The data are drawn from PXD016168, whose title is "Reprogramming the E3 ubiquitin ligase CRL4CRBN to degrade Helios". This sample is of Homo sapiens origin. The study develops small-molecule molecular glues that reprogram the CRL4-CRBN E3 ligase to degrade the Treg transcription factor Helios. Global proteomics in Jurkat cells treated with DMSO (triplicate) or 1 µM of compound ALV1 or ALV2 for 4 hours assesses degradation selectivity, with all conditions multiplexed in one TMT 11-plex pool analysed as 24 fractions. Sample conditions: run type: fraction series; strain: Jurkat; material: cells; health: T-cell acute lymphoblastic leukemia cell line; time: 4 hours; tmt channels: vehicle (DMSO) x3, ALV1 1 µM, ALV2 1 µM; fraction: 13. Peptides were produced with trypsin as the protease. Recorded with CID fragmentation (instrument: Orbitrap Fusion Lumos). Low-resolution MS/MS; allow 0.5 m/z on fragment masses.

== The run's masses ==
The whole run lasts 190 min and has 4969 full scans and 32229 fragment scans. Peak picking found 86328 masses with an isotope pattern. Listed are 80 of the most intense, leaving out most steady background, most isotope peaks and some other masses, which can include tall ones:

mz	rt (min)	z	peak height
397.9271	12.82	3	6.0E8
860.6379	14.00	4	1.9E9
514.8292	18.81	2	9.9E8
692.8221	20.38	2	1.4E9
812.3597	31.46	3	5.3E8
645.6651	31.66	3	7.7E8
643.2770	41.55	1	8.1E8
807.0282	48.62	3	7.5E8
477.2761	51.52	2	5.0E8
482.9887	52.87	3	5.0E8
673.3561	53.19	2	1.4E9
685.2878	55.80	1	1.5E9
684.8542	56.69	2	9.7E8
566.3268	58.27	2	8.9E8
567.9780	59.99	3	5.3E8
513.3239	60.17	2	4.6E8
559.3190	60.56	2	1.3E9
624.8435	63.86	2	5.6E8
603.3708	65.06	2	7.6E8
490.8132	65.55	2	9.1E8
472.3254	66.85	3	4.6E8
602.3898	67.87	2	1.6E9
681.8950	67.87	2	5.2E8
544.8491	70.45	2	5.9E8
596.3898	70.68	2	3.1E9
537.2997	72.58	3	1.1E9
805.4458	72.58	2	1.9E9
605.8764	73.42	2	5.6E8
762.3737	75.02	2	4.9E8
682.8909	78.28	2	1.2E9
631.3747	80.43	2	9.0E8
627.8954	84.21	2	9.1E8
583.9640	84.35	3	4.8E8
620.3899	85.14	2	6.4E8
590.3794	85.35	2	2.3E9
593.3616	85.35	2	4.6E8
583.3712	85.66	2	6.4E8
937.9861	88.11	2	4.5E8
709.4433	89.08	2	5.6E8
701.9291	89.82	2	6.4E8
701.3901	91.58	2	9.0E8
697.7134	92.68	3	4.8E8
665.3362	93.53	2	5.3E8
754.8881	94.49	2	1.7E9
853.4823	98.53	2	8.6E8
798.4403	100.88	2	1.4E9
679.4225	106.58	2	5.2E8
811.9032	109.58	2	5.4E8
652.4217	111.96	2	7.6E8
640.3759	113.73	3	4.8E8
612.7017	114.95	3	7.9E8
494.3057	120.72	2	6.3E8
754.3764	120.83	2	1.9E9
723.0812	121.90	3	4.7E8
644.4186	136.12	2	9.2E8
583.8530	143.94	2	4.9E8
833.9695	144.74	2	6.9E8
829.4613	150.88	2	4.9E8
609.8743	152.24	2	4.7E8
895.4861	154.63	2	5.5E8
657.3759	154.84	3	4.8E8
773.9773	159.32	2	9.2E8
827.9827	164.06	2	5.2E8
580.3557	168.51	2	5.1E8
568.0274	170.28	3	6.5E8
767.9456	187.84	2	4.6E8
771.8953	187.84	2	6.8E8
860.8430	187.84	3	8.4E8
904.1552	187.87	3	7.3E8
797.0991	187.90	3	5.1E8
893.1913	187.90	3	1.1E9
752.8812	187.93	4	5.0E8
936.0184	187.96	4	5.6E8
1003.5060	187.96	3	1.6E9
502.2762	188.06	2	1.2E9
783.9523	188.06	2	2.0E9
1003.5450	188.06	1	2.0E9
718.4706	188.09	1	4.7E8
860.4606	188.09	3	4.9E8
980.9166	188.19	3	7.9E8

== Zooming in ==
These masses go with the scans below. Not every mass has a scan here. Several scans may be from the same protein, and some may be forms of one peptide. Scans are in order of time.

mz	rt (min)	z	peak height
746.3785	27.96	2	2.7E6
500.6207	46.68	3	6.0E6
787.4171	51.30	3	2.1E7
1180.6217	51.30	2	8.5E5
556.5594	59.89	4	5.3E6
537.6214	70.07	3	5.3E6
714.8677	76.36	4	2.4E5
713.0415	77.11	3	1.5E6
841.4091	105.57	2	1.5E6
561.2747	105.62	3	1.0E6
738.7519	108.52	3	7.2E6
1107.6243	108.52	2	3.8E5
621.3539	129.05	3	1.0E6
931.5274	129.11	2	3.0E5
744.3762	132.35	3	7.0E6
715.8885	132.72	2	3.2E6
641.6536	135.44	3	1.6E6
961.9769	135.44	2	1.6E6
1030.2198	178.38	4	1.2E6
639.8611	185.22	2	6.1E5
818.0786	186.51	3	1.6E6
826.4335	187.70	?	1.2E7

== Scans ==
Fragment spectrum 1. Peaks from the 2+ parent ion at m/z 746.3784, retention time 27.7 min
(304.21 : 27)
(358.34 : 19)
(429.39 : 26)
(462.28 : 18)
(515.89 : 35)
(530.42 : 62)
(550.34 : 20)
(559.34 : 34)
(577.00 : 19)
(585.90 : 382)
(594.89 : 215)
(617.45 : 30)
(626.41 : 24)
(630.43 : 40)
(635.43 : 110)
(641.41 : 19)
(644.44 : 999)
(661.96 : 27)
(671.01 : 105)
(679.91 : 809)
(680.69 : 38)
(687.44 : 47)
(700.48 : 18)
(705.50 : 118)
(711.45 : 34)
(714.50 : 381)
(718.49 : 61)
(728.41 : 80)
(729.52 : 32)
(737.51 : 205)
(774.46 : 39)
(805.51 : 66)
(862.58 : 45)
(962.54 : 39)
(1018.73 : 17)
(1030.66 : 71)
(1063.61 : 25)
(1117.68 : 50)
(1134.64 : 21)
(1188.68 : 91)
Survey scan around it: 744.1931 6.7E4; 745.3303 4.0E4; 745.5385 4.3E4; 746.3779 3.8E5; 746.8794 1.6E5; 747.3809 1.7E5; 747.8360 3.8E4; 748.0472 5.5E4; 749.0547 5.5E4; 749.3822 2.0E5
Peak annotations: 737.51 -> prec-H2O++, 1188.68 -> b11, 1030.66 -> b9, 805.51 -> b6, 530.42 -> b3, 718.49 -> b5, 1117.68 -> b10, 687.44 -> y8, 862.58 -> b7, 630.43 -> y7, 774.46 -> y9, 962.54 -> y11, 617.45 -> b4, 304.21 -> y3, 429.39 -> b2, 1063.61 -> y12, 1134.64 -> y13, 358.34 -> b1, 700.48 -> b5-H2O, 462.28 -> y5
Leading candidate: [TMT6plex]-QATSTSGPASAVAD
P(correct): 0.99

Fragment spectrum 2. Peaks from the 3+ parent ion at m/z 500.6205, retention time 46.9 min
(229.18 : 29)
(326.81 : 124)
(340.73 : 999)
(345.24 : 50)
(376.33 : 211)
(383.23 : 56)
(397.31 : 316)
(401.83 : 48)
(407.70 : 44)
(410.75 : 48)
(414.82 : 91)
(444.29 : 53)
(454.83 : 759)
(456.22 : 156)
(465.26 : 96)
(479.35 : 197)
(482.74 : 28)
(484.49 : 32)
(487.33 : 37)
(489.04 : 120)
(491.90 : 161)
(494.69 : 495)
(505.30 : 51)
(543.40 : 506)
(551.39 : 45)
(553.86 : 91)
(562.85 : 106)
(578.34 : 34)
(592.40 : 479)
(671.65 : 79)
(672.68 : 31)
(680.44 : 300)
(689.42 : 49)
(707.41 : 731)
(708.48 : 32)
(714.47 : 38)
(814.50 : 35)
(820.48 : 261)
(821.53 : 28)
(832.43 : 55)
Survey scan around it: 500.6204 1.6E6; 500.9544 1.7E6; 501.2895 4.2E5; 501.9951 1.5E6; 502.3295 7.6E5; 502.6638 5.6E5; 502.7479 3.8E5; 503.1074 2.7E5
Peak annotations: 340.73 -> b4++, 454.83 -> b6++, 707.41 -> y4, 543.40 -> b3, 494.69 -> prec-H2O+++, 592.40 -> y3, 397.31 -> b5++, 680.44 -> b4, 820.48 -> y5, 376.33 -> y1, 479.35 -> y6++, 562.85 -> b8++, 553.86 -> b8-H2O++, 444.29 -> b2, 505.30 -> y2, 345.24 -> b1, 689.42 -> y4-H2O, 401.83 -> y5-H2O++, 410.75 -> y5++, 487.33 -> y2-H2O, 578.34 -> y8++, 708.48 -> y4 isotope, 821.53 -> y5 isotope
Leading candidate: [TMT6plex]-DVVHLDSEK[TMT6plex]
P(correct): 0.99

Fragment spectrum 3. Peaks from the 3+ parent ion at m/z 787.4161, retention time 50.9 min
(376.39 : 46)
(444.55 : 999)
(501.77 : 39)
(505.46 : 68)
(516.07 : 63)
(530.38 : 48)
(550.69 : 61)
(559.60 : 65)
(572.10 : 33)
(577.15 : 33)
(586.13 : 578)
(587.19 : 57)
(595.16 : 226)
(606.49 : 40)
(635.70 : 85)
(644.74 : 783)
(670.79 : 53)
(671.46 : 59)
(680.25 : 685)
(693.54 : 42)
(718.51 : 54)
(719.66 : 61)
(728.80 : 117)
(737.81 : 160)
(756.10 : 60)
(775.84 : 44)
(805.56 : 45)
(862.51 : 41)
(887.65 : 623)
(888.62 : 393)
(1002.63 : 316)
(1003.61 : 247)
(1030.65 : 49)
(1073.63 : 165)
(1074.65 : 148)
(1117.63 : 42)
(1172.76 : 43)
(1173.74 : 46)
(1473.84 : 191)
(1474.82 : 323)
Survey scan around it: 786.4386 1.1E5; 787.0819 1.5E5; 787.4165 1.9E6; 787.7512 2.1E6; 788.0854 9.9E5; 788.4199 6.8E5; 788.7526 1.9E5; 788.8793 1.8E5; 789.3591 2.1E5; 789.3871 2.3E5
Compared with scan 1, this peptide measures about 868.48 Da heavier. Recurring here: scan 1's b3, b5, b6, b7, b9 and b10. Shifted by that mass: that scan's y3 to 1172.76 (y9 here).
Peak annotations: 444.55 -> y6++, 644.74 -> b12++, 680.25 -> b13++, 887.65 -> y6, 586.13 -> b11-H2O++, 888.62 -> y6 isotope, 1002.63 -> y7, 1003.61 -> y7 isotope, 595.16 -> b11++, 1473.84 -> b14, 1073.63 -> y8, 737.81 -> b14++, 728.80 -> b14-H2O++, 635.70 -> b12-H2O++, 505.46 -> y2, 559.60 -> b10++, 718.51 -> b5, 1030.65 -> b9, 530.38 -> b3, 376.39 -> y1, 805.56 -> b6, 1172.76 -> y9, 1117.63 -> b10, 693.54 -> y4, 862.51 -> b7, 606.49 -> y3, 501.77 -> y7++
Leading candidate: [TMT6plex]-QATSTSGPASAVADPPSTEK[TMT6plex]
P(correct): 0.99

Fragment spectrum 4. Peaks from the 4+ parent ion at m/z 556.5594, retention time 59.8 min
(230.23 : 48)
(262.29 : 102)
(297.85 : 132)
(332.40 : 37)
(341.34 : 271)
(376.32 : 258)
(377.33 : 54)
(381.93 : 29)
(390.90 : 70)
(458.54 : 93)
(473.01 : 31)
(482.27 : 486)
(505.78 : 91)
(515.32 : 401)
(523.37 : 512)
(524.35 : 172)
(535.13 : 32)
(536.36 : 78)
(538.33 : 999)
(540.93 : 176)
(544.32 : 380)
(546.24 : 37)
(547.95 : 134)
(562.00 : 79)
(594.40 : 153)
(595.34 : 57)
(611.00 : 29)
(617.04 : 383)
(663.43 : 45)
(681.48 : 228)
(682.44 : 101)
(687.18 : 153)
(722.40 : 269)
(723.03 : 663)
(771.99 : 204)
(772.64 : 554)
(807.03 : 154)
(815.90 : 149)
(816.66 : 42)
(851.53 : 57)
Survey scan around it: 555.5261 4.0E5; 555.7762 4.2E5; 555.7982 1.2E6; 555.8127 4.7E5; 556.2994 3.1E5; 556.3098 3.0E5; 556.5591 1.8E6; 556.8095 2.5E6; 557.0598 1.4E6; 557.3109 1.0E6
Peak annotations: 523.37 -> y2, 482.27 -> b12+++, 515.32 -> b13+++, 617.04 -> b16+++, 544.32 -> b14+++, 341.34 -> y4++, 722.40 -> b12++, 376.32 -> y1, 681.48 -> y4, 771.99 -> b13++, 524.35 -> y2 isotope, 687.18 -> b11++, 594.40 -> y3, 815.90 -> b14++, 297.85 -> y3++, 262.29 -> y2++, 682.44 -> y4 isotope, 458.54 -> b11+++, 390.90 -> y5++, 595.34 -> y3 isotope, 851.53 -> y6, 377.33 -> y1 isotope, 663.43 -> y4-H2O, 546.24 -> y14+++
Leading candidate: [TMT6plex]-C[Carbamidomethyl]VVHIHTPAGAAVSAM[Oxidation]K[TMT6plex]
P(correct): 0.99

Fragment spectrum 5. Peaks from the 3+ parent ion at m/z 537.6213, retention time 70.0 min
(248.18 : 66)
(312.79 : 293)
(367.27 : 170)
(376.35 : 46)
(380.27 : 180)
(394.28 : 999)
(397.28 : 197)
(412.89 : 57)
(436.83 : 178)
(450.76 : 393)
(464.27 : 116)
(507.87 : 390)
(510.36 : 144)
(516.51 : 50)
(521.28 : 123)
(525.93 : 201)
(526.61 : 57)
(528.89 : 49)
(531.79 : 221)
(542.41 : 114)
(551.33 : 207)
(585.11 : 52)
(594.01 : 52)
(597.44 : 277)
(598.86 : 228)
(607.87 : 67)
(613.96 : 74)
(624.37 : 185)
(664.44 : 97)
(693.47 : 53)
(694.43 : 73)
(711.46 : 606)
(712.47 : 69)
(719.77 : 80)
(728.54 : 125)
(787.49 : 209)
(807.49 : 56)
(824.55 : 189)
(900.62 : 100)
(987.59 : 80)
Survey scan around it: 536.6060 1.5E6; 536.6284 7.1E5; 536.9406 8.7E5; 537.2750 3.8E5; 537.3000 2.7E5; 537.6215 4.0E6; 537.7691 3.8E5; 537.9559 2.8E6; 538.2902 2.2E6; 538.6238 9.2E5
Peak annotations: 394.28 -> b7++, 711.46 -> y4, 450.76 -> b8++, 312.79 -> y3++, 531.79 -> prec-H2O+++, 787.49 -> b7, 824.55 -> y5, 624.37 -> y3, 900.62 -> b8, 664.44 -> y9++, 987.59 -> b9, 694.43 -> y4-NH3, 712.47 -> y4 isotope, 412.89 -> y5++, 807.49 -> y5-NH3, 693.47 -> y4-H2O, 376.35 -> y1
Leading candidate: [Acetyl]-GPSC[Carbamidomethyl]PVFLSFTK[TMT6plex]
P(correct): 0.60

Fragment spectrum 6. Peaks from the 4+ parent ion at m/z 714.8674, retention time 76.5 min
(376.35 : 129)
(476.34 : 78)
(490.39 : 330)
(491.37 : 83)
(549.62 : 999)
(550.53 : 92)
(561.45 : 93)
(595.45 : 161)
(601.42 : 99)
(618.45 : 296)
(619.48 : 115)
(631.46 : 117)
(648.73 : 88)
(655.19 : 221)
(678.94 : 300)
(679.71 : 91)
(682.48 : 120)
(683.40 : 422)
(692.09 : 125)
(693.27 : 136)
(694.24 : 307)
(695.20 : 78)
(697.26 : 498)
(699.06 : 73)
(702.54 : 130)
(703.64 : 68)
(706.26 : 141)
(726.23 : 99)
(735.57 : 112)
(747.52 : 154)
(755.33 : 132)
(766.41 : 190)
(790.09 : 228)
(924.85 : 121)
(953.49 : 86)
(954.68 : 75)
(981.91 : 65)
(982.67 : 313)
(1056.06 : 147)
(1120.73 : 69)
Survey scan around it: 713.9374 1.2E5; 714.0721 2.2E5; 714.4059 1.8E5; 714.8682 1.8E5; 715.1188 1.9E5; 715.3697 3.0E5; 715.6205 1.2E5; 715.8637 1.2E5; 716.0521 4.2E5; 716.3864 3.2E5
Peak annotations: 549.62 -> b7++, 490.39 -> y2, 694.24 -> y10++, 618.45 -> y4, 747.52 -> y5, 376.35 -> y1, 692.09 -> b10++, 924.85 -> b14++, 619.48 -> y4 isotope, 735.57 -> b11++, 601.42 -> y4-NH3, 561.45 -> y3, 648.73 -> b9++, 491.37 -> y2 isotope, 981.91 -> b15++
Leading candidate: [TMT6plex]-TPGGPTK[TMT6plex]PTSSSC[Carbamidomethyl]MDFEGANK[TMT6plex]
P(correct): 0.99

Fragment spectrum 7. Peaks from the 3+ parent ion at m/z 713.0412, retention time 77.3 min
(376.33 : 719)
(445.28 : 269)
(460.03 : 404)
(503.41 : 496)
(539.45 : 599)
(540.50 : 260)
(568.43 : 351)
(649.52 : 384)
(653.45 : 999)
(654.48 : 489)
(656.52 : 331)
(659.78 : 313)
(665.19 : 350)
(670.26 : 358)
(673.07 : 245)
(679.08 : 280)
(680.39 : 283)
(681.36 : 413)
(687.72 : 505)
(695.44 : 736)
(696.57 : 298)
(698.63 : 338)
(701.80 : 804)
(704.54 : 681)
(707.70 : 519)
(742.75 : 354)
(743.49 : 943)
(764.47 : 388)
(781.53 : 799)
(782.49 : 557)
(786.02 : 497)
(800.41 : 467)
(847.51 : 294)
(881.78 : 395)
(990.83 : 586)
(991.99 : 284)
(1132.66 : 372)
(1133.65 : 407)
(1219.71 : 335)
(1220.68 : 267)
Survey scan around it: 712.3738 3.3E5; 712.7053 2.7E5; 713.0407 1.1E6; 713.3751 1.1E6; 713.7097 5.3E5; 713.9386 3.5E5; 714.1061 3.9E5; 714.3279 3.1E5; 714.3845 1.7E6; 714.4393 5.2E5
Peak annotations: 653.45 -> y3, 781.53 -> y4, 376.33 -> y1, 539.45 -> y2, 503.41 -> y6++, 654.48 -> y3 isotope, 881.78 -> b13++, 1132.66 -> b8, 698.63 -> y9++, 1219.71 -> b9, 679.08 -> b10++, 445.28 -> b2, 1220.68 -> b9 isotope, 540.50 -> y2 isotope
Leading candidate: [TMT6plex]-NTPLSNFESHQNYK[TMT6plex]
P(correct): 0.99

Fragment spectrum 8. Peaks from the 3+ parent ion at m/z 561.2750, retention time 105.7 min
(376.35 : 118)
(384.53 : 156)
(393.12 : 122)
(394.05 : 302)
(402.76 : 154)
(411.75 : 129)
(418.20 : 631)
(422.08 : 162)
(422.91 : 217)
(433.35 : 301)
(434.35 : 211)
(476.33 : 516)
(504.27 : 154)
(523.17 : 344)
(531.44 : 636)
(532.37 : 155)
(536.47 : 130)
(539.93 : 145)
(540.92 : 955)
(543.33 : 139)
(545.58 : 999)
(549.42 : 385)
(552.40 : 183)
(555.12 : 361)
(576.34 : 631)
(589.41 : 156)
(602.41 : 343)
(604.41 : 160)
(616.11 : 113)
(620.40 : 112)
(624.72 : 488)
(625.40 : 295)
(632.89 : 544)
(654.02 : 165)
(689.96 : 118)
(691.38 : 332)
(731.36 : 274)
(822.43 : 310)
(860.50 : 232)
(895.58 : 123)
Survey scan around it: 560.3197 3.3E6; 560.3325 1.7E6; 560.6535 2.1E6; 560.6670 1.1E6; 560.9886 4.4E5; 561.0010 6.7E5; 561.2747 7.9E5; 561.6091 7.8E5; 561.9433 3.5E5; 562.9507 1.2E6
Peak annotations: 540.92 -> b7++, 531.44 -> y4, 418.20 -> y3, 576.34 -> a3 or b8++, 632.89 -> b9++, 476.33 -> b6++, 602.41 -> y5, 691.38 -> b4, 822.43 -> b5, 731.36 -> y6, 860.50 -> y7, 604.41 -> b3, 532.37 -> y4 isotope, 539.93 -> y9++, 689.96 -> b10++
Leading candidate: [TMT6plex]-TLC[Carbamidomethyl]SMEEAINER
P(correct): 0.99

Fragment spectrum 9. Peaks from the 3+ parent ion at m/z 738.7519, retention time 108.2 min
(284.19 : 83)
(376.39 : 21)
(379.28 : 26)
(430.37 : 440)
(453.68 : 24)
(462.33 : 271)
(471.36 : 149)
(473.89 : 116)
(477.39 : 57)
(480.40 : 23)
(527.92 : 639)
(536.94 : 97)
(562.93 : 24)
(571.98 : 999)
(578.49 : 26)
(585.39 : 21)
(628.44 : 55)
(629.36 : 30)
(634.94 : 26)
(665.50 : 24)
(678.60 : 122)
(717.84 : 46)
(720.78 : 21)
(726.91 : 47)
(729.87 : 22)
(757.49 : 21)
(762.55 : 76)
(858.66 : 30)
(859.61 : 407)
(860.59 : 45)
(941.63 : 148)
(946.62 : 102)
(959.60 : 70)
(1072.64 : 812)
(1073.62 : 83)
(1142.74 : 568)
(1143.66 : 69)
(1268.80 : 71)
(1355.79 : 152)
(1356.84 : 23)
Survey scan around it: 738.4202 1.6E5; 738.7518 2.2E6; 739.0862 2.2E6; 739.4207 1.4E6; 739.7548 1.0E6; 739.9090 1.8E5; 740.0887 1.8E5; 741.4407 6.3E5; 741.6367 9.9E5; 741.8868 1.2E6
Peak annotations: 571.98 -> y9++, 1072.64 -> b8, 527.92 -> b8-H2O++, 1142.74 -> y9, 430.37 -> y6++, 859.61 -> y6, 1355.79 -> b11, 941.63 -> b7-H2O, 678.60 -> b11++, 473.89 -> y7++, 946.62 -> y7, 536.94 -> b8++, 1073.62 -> b8 isotope, 762.55 -> y5, 1268.80 -> b10, 959.60 -> b7, 1143.66 -> y9 isotope, 477.39 -> y2, 628.44 -> y10++, 726.91 -> b12++, 858.66 -> b6, 379.28 -> b5++, 634.94 -> b10++, 578.49 -> y3, 665.50 -> y4, 562.93 -> y9-H2O++, 585.39 -> b9++, 757.49 -> b5, 376.39 -> y1
Leading candidate: [TMT6plex]-DGLNQTTIPVSPPSTTK[TMT6plex]
P(correct): 0.99

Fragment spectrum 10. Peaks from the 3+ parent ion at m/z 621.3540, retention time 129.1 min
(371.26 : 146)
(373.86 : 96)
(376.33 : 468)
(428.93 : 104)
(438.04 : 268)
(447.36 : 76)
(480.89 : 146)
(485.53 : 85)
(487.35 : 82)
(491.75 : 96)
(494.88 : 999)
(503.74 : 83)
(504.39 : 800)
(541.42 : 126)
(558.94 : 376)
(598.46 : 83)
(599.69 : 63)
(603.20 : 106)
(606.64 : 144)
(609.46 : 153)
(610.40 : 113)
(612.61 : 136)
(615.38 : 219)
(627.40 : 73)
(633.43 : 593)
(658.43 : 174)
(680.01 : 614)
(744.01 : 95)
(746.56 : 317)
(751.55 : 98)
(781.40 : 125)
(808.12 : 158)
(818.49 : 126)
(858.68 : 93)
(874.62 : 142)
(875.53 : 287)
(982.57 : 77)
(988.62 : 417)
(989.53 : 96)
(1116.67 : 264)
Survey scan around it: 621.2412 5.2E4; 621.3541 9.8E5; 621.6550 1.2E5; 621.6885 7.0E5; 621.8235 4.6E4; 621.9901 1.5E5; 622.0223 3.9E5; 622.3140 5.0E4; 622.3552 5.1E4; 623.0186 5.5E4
Peak annotations: 504.39 -> y2, 680.01 -> b10++, 633.43 -> y3, 376.33 -> y1, 988.62 -> b7, 558.94 -> b8++, 746.56 -> y4, 875.53 -> b6, 1116.67 -> b8, 658.43 -> b4, 606.64 -> b9-H2O++, 874.62 -> y5, 818.49 -> b5, 541.42 -> b3-H2O, 603.20 -> y8++, 751.55 -> y11-H2O++, 373.86 -> y4++, 989.53 -> b7 isotope, 744.01 -> b11++, 487.35 -> y2-NH3
Leading candidate: [TMT6plex]-LESVC[Carbamidomethyl]GIQLEQK[TMT6plex]
P(correct): 0.99

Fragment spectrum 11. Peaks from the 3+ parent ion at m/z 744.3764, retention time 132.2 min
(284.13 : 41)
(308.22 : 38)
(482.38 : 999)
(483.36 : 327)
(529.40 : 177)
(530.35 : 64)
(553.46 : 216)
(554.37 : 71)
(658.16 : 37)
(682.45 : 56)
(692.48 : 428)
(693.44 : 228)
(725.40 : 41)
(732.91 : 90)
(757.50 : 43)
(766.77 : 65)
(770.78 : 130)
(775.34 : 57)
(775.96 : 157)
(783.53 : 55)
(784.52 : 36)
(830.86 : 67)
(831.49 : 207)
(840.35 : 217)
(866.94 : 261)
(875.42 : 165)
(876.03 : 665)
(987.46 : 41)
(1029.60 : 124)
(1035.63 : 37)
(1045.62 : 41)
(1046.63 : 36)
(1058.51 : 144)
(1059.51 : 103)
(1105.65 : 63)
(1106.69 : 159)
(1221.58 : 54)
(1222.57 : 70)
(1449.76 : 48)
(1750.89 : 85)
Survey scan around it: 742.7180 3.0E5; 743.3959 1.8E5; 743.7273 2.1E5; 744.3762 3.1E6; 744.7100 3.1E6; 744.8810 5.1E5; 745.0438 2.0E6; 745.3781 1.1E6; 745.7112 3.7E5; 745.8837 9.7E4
Peak annotations: 482.38 -> y4, 692.48 -> b3, 483.36 -> y4 isotope, 693.44 -> b3 isotope, 840.35 -> b11++, 553.46 -> y5, 529.40 -> b2, 875.42 -> b12++, 770.78 -> y13++, 554.37 -> y5 isotope, 830.86 -> b11-H2O++, 530.35 -> b2 isotope, 775.34 -> b10++, 682.45 -> y6, 783.53 -> y7, 1045.62 -> b6, 658.16 -> y11++, 784.52 -> y7 isotope
Leading candidate: [TMT6plex]-WIYPQQDC[Carbamidomethyl]QTEAPPLR
P(correct): 0.99

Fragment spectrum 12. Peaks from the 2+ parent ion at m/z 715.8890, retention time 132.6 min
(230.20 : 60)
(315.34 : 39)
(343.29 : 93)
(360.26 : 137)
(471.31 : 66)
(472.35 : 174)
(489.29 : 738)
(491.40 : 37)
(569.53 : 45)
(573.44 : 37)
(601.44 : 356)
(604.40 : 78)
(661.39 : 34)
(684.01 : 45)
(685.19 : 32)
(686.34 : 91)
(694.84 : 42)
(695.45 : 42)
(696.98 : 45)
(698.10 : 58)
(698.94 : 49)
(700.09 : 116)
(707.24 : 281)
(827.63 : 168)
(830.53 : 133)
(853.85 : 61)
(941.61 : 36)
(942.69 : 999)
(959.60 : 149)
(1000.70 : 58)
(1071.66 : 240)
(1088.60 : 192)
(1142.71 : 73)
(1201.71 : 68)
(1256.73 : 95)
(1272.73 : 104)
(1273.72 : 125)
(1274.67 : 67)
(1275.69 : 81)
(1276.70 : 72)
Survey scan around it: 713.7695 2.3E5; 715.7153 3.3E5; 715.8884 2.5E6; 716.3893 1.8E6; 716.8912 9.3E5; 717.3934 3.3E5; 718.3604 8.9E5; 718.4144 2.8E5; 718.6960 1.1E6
Peak annotations: 942.69 -> b6, 489.29 -> y4, 601.44 -> b3, 707.24 -> prec-H2O++, 1071.66 -> b7, 1088.60 -> y9, 472.35 -> b2, 827.63 -> b5, 959.60 -> y8, 360.26 -> y3, 830.53 -> y7, 1256.73 -> b9, 343.29 -> b1, 604.40 -> y5, 1142.71 -> b8, 315.34 -> a1, 573.44 -> a3, 941.61 -> y8-H2O
Leading candidate: [TMT6plex]-LEEILDEANR
P(correct): 0.99

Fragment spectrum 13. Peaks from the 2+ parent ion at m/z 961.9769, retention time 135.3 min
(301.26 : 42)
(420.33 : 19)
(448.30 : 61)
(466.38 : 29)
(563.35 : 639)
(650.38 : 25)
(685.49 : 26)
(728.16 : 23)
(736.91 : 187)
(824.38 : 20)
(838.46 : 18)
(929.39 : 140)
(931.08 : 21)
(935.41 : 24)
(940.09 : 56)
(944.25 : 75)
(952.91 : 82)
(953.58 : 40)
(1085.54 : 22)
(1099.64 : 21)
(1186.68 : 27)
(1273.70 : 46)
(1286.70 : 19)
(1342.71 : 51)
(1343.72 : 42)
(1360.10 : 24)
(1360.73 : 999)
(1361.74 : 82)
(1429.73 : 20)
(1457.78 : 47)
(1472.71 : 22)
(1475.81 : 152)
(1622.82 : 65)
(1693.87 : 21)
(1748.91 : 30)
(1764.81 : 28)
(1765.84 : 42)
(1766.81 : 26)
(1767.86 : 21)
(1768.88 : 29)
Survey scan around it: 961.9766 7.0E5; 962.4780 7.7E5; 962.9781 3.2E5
Peak annotations: 1360.73 -> y12, 563.35 -> b3, 1475.81 -> y13, 952.91 -> prec-H2O++, 1361.74 -> y12 isotope, 1622.82 -> y14, 448.30 -> b2, 1342.71 -> y12-H2O, 1457.78 -> y13-H2O, 1273.70 -> y11, 301.26 -> b1, 1748.91 -> b14, 1186.68 -> y10, 650.38 -> b4, 1085.54 -> b8, 1099.64 -> y9, 824.38 -> b6, 420.33 -> a2, 1286.70 -> b10, 838.46 -> y7
Leading candidate: [TMT6plex]-AFN[Deamidated]SSSFNSNTFLTR
P(correct): 0.99

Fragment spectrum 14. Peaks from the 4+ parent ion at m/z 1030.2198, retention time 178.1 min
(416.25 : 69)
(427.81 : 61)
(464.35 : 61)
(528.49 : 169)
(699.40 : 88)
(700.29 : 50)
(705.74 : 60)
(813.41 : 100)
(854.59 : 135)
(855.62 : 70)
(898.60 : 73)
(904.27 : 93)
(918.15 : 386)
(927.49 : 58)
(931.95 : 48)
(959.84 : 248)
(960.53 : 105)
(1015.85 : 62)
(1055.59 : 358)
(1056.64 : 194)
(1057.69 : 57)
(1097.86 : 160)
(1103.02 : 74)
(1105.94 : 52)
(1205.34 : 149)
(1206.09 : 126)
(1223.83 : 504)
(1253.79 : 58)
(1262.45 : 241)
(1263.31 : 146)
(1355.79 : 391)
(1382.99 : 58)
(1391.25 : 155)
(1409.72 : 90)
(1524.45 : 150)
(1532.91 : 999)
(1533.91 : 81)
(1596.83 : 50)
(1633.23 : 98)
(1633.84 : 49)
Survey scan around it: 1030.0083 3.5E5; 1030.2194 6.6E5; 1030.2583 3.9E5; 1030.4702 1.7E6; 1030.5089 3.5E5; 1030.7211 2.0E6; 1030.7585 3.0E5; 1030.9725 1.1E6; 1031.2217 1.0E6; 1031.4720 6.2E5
Peak annotations: 1055.59 -> b7, 959.84 -> y17++, 1262.45 -> y22++ or b20-H2O++, 1056.64 -> b7 isotope, 528.49 -> b7++, 1097.86 -> y19++, 1205.34 -> y21++, 854.59 -> y8, 813.41 -> b5, 1409.72 -> b11, 699.40 -> b4, 855.62 -> y8 isotope, 416.25 -> b2, 427.81 -> y8++, 464.35 -> b6++, 927.49 -> b6, 700.29 -> b4 isotope
Leading candidate: [TMT6plex]-DAPWNNQPDAAWNSQFEGPWNSQHEQPPWGGGQR
P(correct): 0.90

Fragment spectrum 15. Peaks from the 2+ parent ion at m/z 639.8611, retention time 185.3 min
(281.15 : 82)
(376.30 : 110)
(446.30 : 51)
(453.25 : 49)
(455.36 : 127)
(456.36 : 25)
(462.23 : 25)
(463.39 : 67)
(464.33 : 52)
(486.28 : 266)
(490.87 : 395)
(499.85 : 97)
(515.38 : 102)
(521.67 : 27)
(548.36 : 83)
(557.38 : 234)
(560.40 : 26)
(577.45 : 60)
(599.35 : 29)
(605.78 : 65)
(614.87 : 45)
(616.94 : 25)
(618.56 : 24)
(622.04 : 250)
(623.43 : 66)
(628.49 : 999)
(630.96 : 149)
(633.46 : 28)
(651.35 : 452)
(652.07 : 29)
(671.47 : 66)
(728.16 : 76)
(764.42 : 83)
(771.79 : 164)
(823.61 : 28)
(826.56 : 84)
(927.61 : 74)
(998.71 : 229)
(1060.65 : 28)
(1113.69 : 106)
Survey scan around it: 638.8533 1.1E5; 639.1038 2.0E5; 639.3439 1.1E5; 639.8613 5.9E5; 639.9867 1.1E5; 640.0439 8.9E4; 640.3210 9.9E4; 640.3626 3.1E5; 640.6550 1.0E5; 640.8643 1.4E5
Peak annotations: 628.49 -> b4, 651.35 -> y6, 998.71 -> b8, 630.96 -> prec-H2O++, 1113.69 -> b9, 515.38 -> b3, 826.56 -> b6, 764.42 -> y7, 281.15 -> y2, 927.61 -> b7, 453.25 -> y4, 633.46 -> y6-H2O
Leading candidate: [TMT6plex]-VSVLPTTADF
P(correct): 0.99

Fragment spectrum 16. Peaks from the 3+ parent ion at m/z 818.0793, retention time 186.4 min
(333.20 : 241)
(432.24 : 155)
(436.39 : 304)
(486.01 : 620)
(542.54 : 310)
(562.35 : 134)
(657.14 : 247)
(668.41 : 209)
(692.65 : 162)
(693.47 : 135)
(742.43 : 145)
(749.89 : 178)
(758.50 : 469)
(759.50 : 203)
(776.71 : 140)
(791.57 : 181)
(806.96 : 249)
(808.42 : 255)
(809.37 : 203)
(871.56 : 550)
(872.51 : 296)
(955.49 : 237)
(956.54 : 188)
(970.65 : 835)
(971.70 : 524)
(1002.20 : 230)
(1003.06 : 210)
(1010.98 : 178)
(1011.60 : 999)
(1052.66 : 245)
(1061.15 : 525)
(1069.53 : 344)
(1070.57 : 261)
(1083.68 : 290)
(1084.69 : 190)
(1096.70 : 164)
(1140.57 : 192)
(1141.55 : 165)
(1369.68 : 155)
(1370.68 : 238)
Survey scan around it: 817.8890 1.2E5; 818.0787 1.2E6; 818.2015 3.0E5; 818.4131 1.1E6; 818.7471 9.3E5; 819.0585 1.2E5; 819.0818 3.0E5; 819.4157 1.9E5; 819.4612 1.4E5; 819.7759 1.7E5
Peak annotations: none made
Leading candidate: no confident match

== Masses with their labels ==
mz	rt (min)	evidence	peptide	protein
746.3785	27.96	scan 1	[TMT6plex]-QATSTSGPASAVAD	RSRC1
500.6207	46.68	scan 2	[TMT6plex]-DVVHLDSEK[TMT6plex]	PDIA5
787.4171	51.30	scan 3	[TMT6plex]-QATSTSGPASAVADPPSTEK[TMT6plex]	RSRC1
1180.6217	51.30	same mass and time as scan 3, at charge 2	[TMT6plex]-QATSTSGPASAVADPPSTEK[TMT6plex]	RSRC1
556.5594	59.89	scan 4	[TMT6plex]-C[Carbamidomethyl]VVHIHTPAGAAVSAM[Oxidation]K[TMT6plex]	ADD1
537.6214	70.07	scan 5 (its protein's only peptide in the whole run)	[Acetyl]-GPSC[Carbamidomethyl]PVFLSFTK[TMT6plex] (uncertain)	CHRNA2, if the peptide is right (rests on one peptide)
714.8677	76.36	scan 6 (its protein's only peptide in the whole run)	[TMT6plex]-TPGGPTK[TMT6plex]PTSSSC[Carbamidomethyl]MDFEGANK[TMT6plex]	E2F8 (rests on one peptide)
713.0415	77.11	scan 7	[TMT6plex]-NTPLSNFESHQNYK[TMT6plex]	IARS1
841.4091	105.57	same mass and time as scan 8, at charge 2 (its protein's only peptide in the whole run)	[TMT6plex]-TLC[Carbamidomethyl]SMEEAINER	RETN (rests on one peptide)
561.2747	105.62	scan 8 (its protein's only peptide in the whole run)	[TMT6plex]-TLC[Carbamidomethyl]SMEEAINER	RETN (rests on one peptide)
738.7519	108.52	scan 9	[TMT6plex]-DGLNQTTIPVSPPSTTK[TMT6plex]	LARP4
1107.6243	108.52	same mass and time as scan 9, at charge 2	[TMT6plex]-DGLNQTTIPVSPPSTTK[TMT6plex]	LARP4
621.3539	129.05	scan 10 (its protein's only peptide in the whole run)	[TMT6plex]-LESVC[Carbamidomethyl]GIQLEQK[TMT6plex]	KIAA0232 (rests on one peptide)
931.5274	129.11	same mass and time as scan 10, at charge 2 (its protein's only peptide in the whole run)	[TMT6plex]-LESVC[Carbamidomethyl]GIQLEQK[TMT6plex]	KIAA0232 (rests on one peptide)
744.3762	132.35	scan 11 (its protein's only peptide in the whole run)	[TMT6plex]-WIYPQQDC[Carbamidomethyl]QTEAPPLR	BAG4 (rests on one peptide)
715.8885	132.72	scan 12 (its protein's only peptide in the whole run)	[TMT6plex]-LEEILDEANR	PSRC1 (rests on one peptide)
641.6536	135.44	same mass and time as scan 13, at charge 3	[TMT6plex]-AFN[Deamidated]SSSFNSNTFLTR	RANGAP1
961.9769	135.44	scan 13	[TMT6plex]-AFN[Deamidated]SSSFNSNTFLTR	RANGAP1
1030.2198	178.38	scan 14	[TMT6plex]-DAPWNNQPDAAWNSQFEGPWNSQHEQPPWGGGQR	CHERP
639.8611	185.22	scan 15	[TMT6plex]-VSVLPTTADF	IARS1
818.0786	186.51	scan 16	unlabelled	-
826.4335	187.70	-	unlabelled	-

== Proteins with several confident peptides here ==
- Scans 1 and 3: 2 peptides of Serine/Arginine-related protein 53 (RSRC1, Q96IZ7). These scans cover residues 262-281 of its 334 residues.
- Scans 7 and 15: 2 peptides of Isoleucine--tRNA ligase, cytoplasmic (IARS1, P41252). These scans cover residues 186-199 and 1253-1262 of its 1262 residues.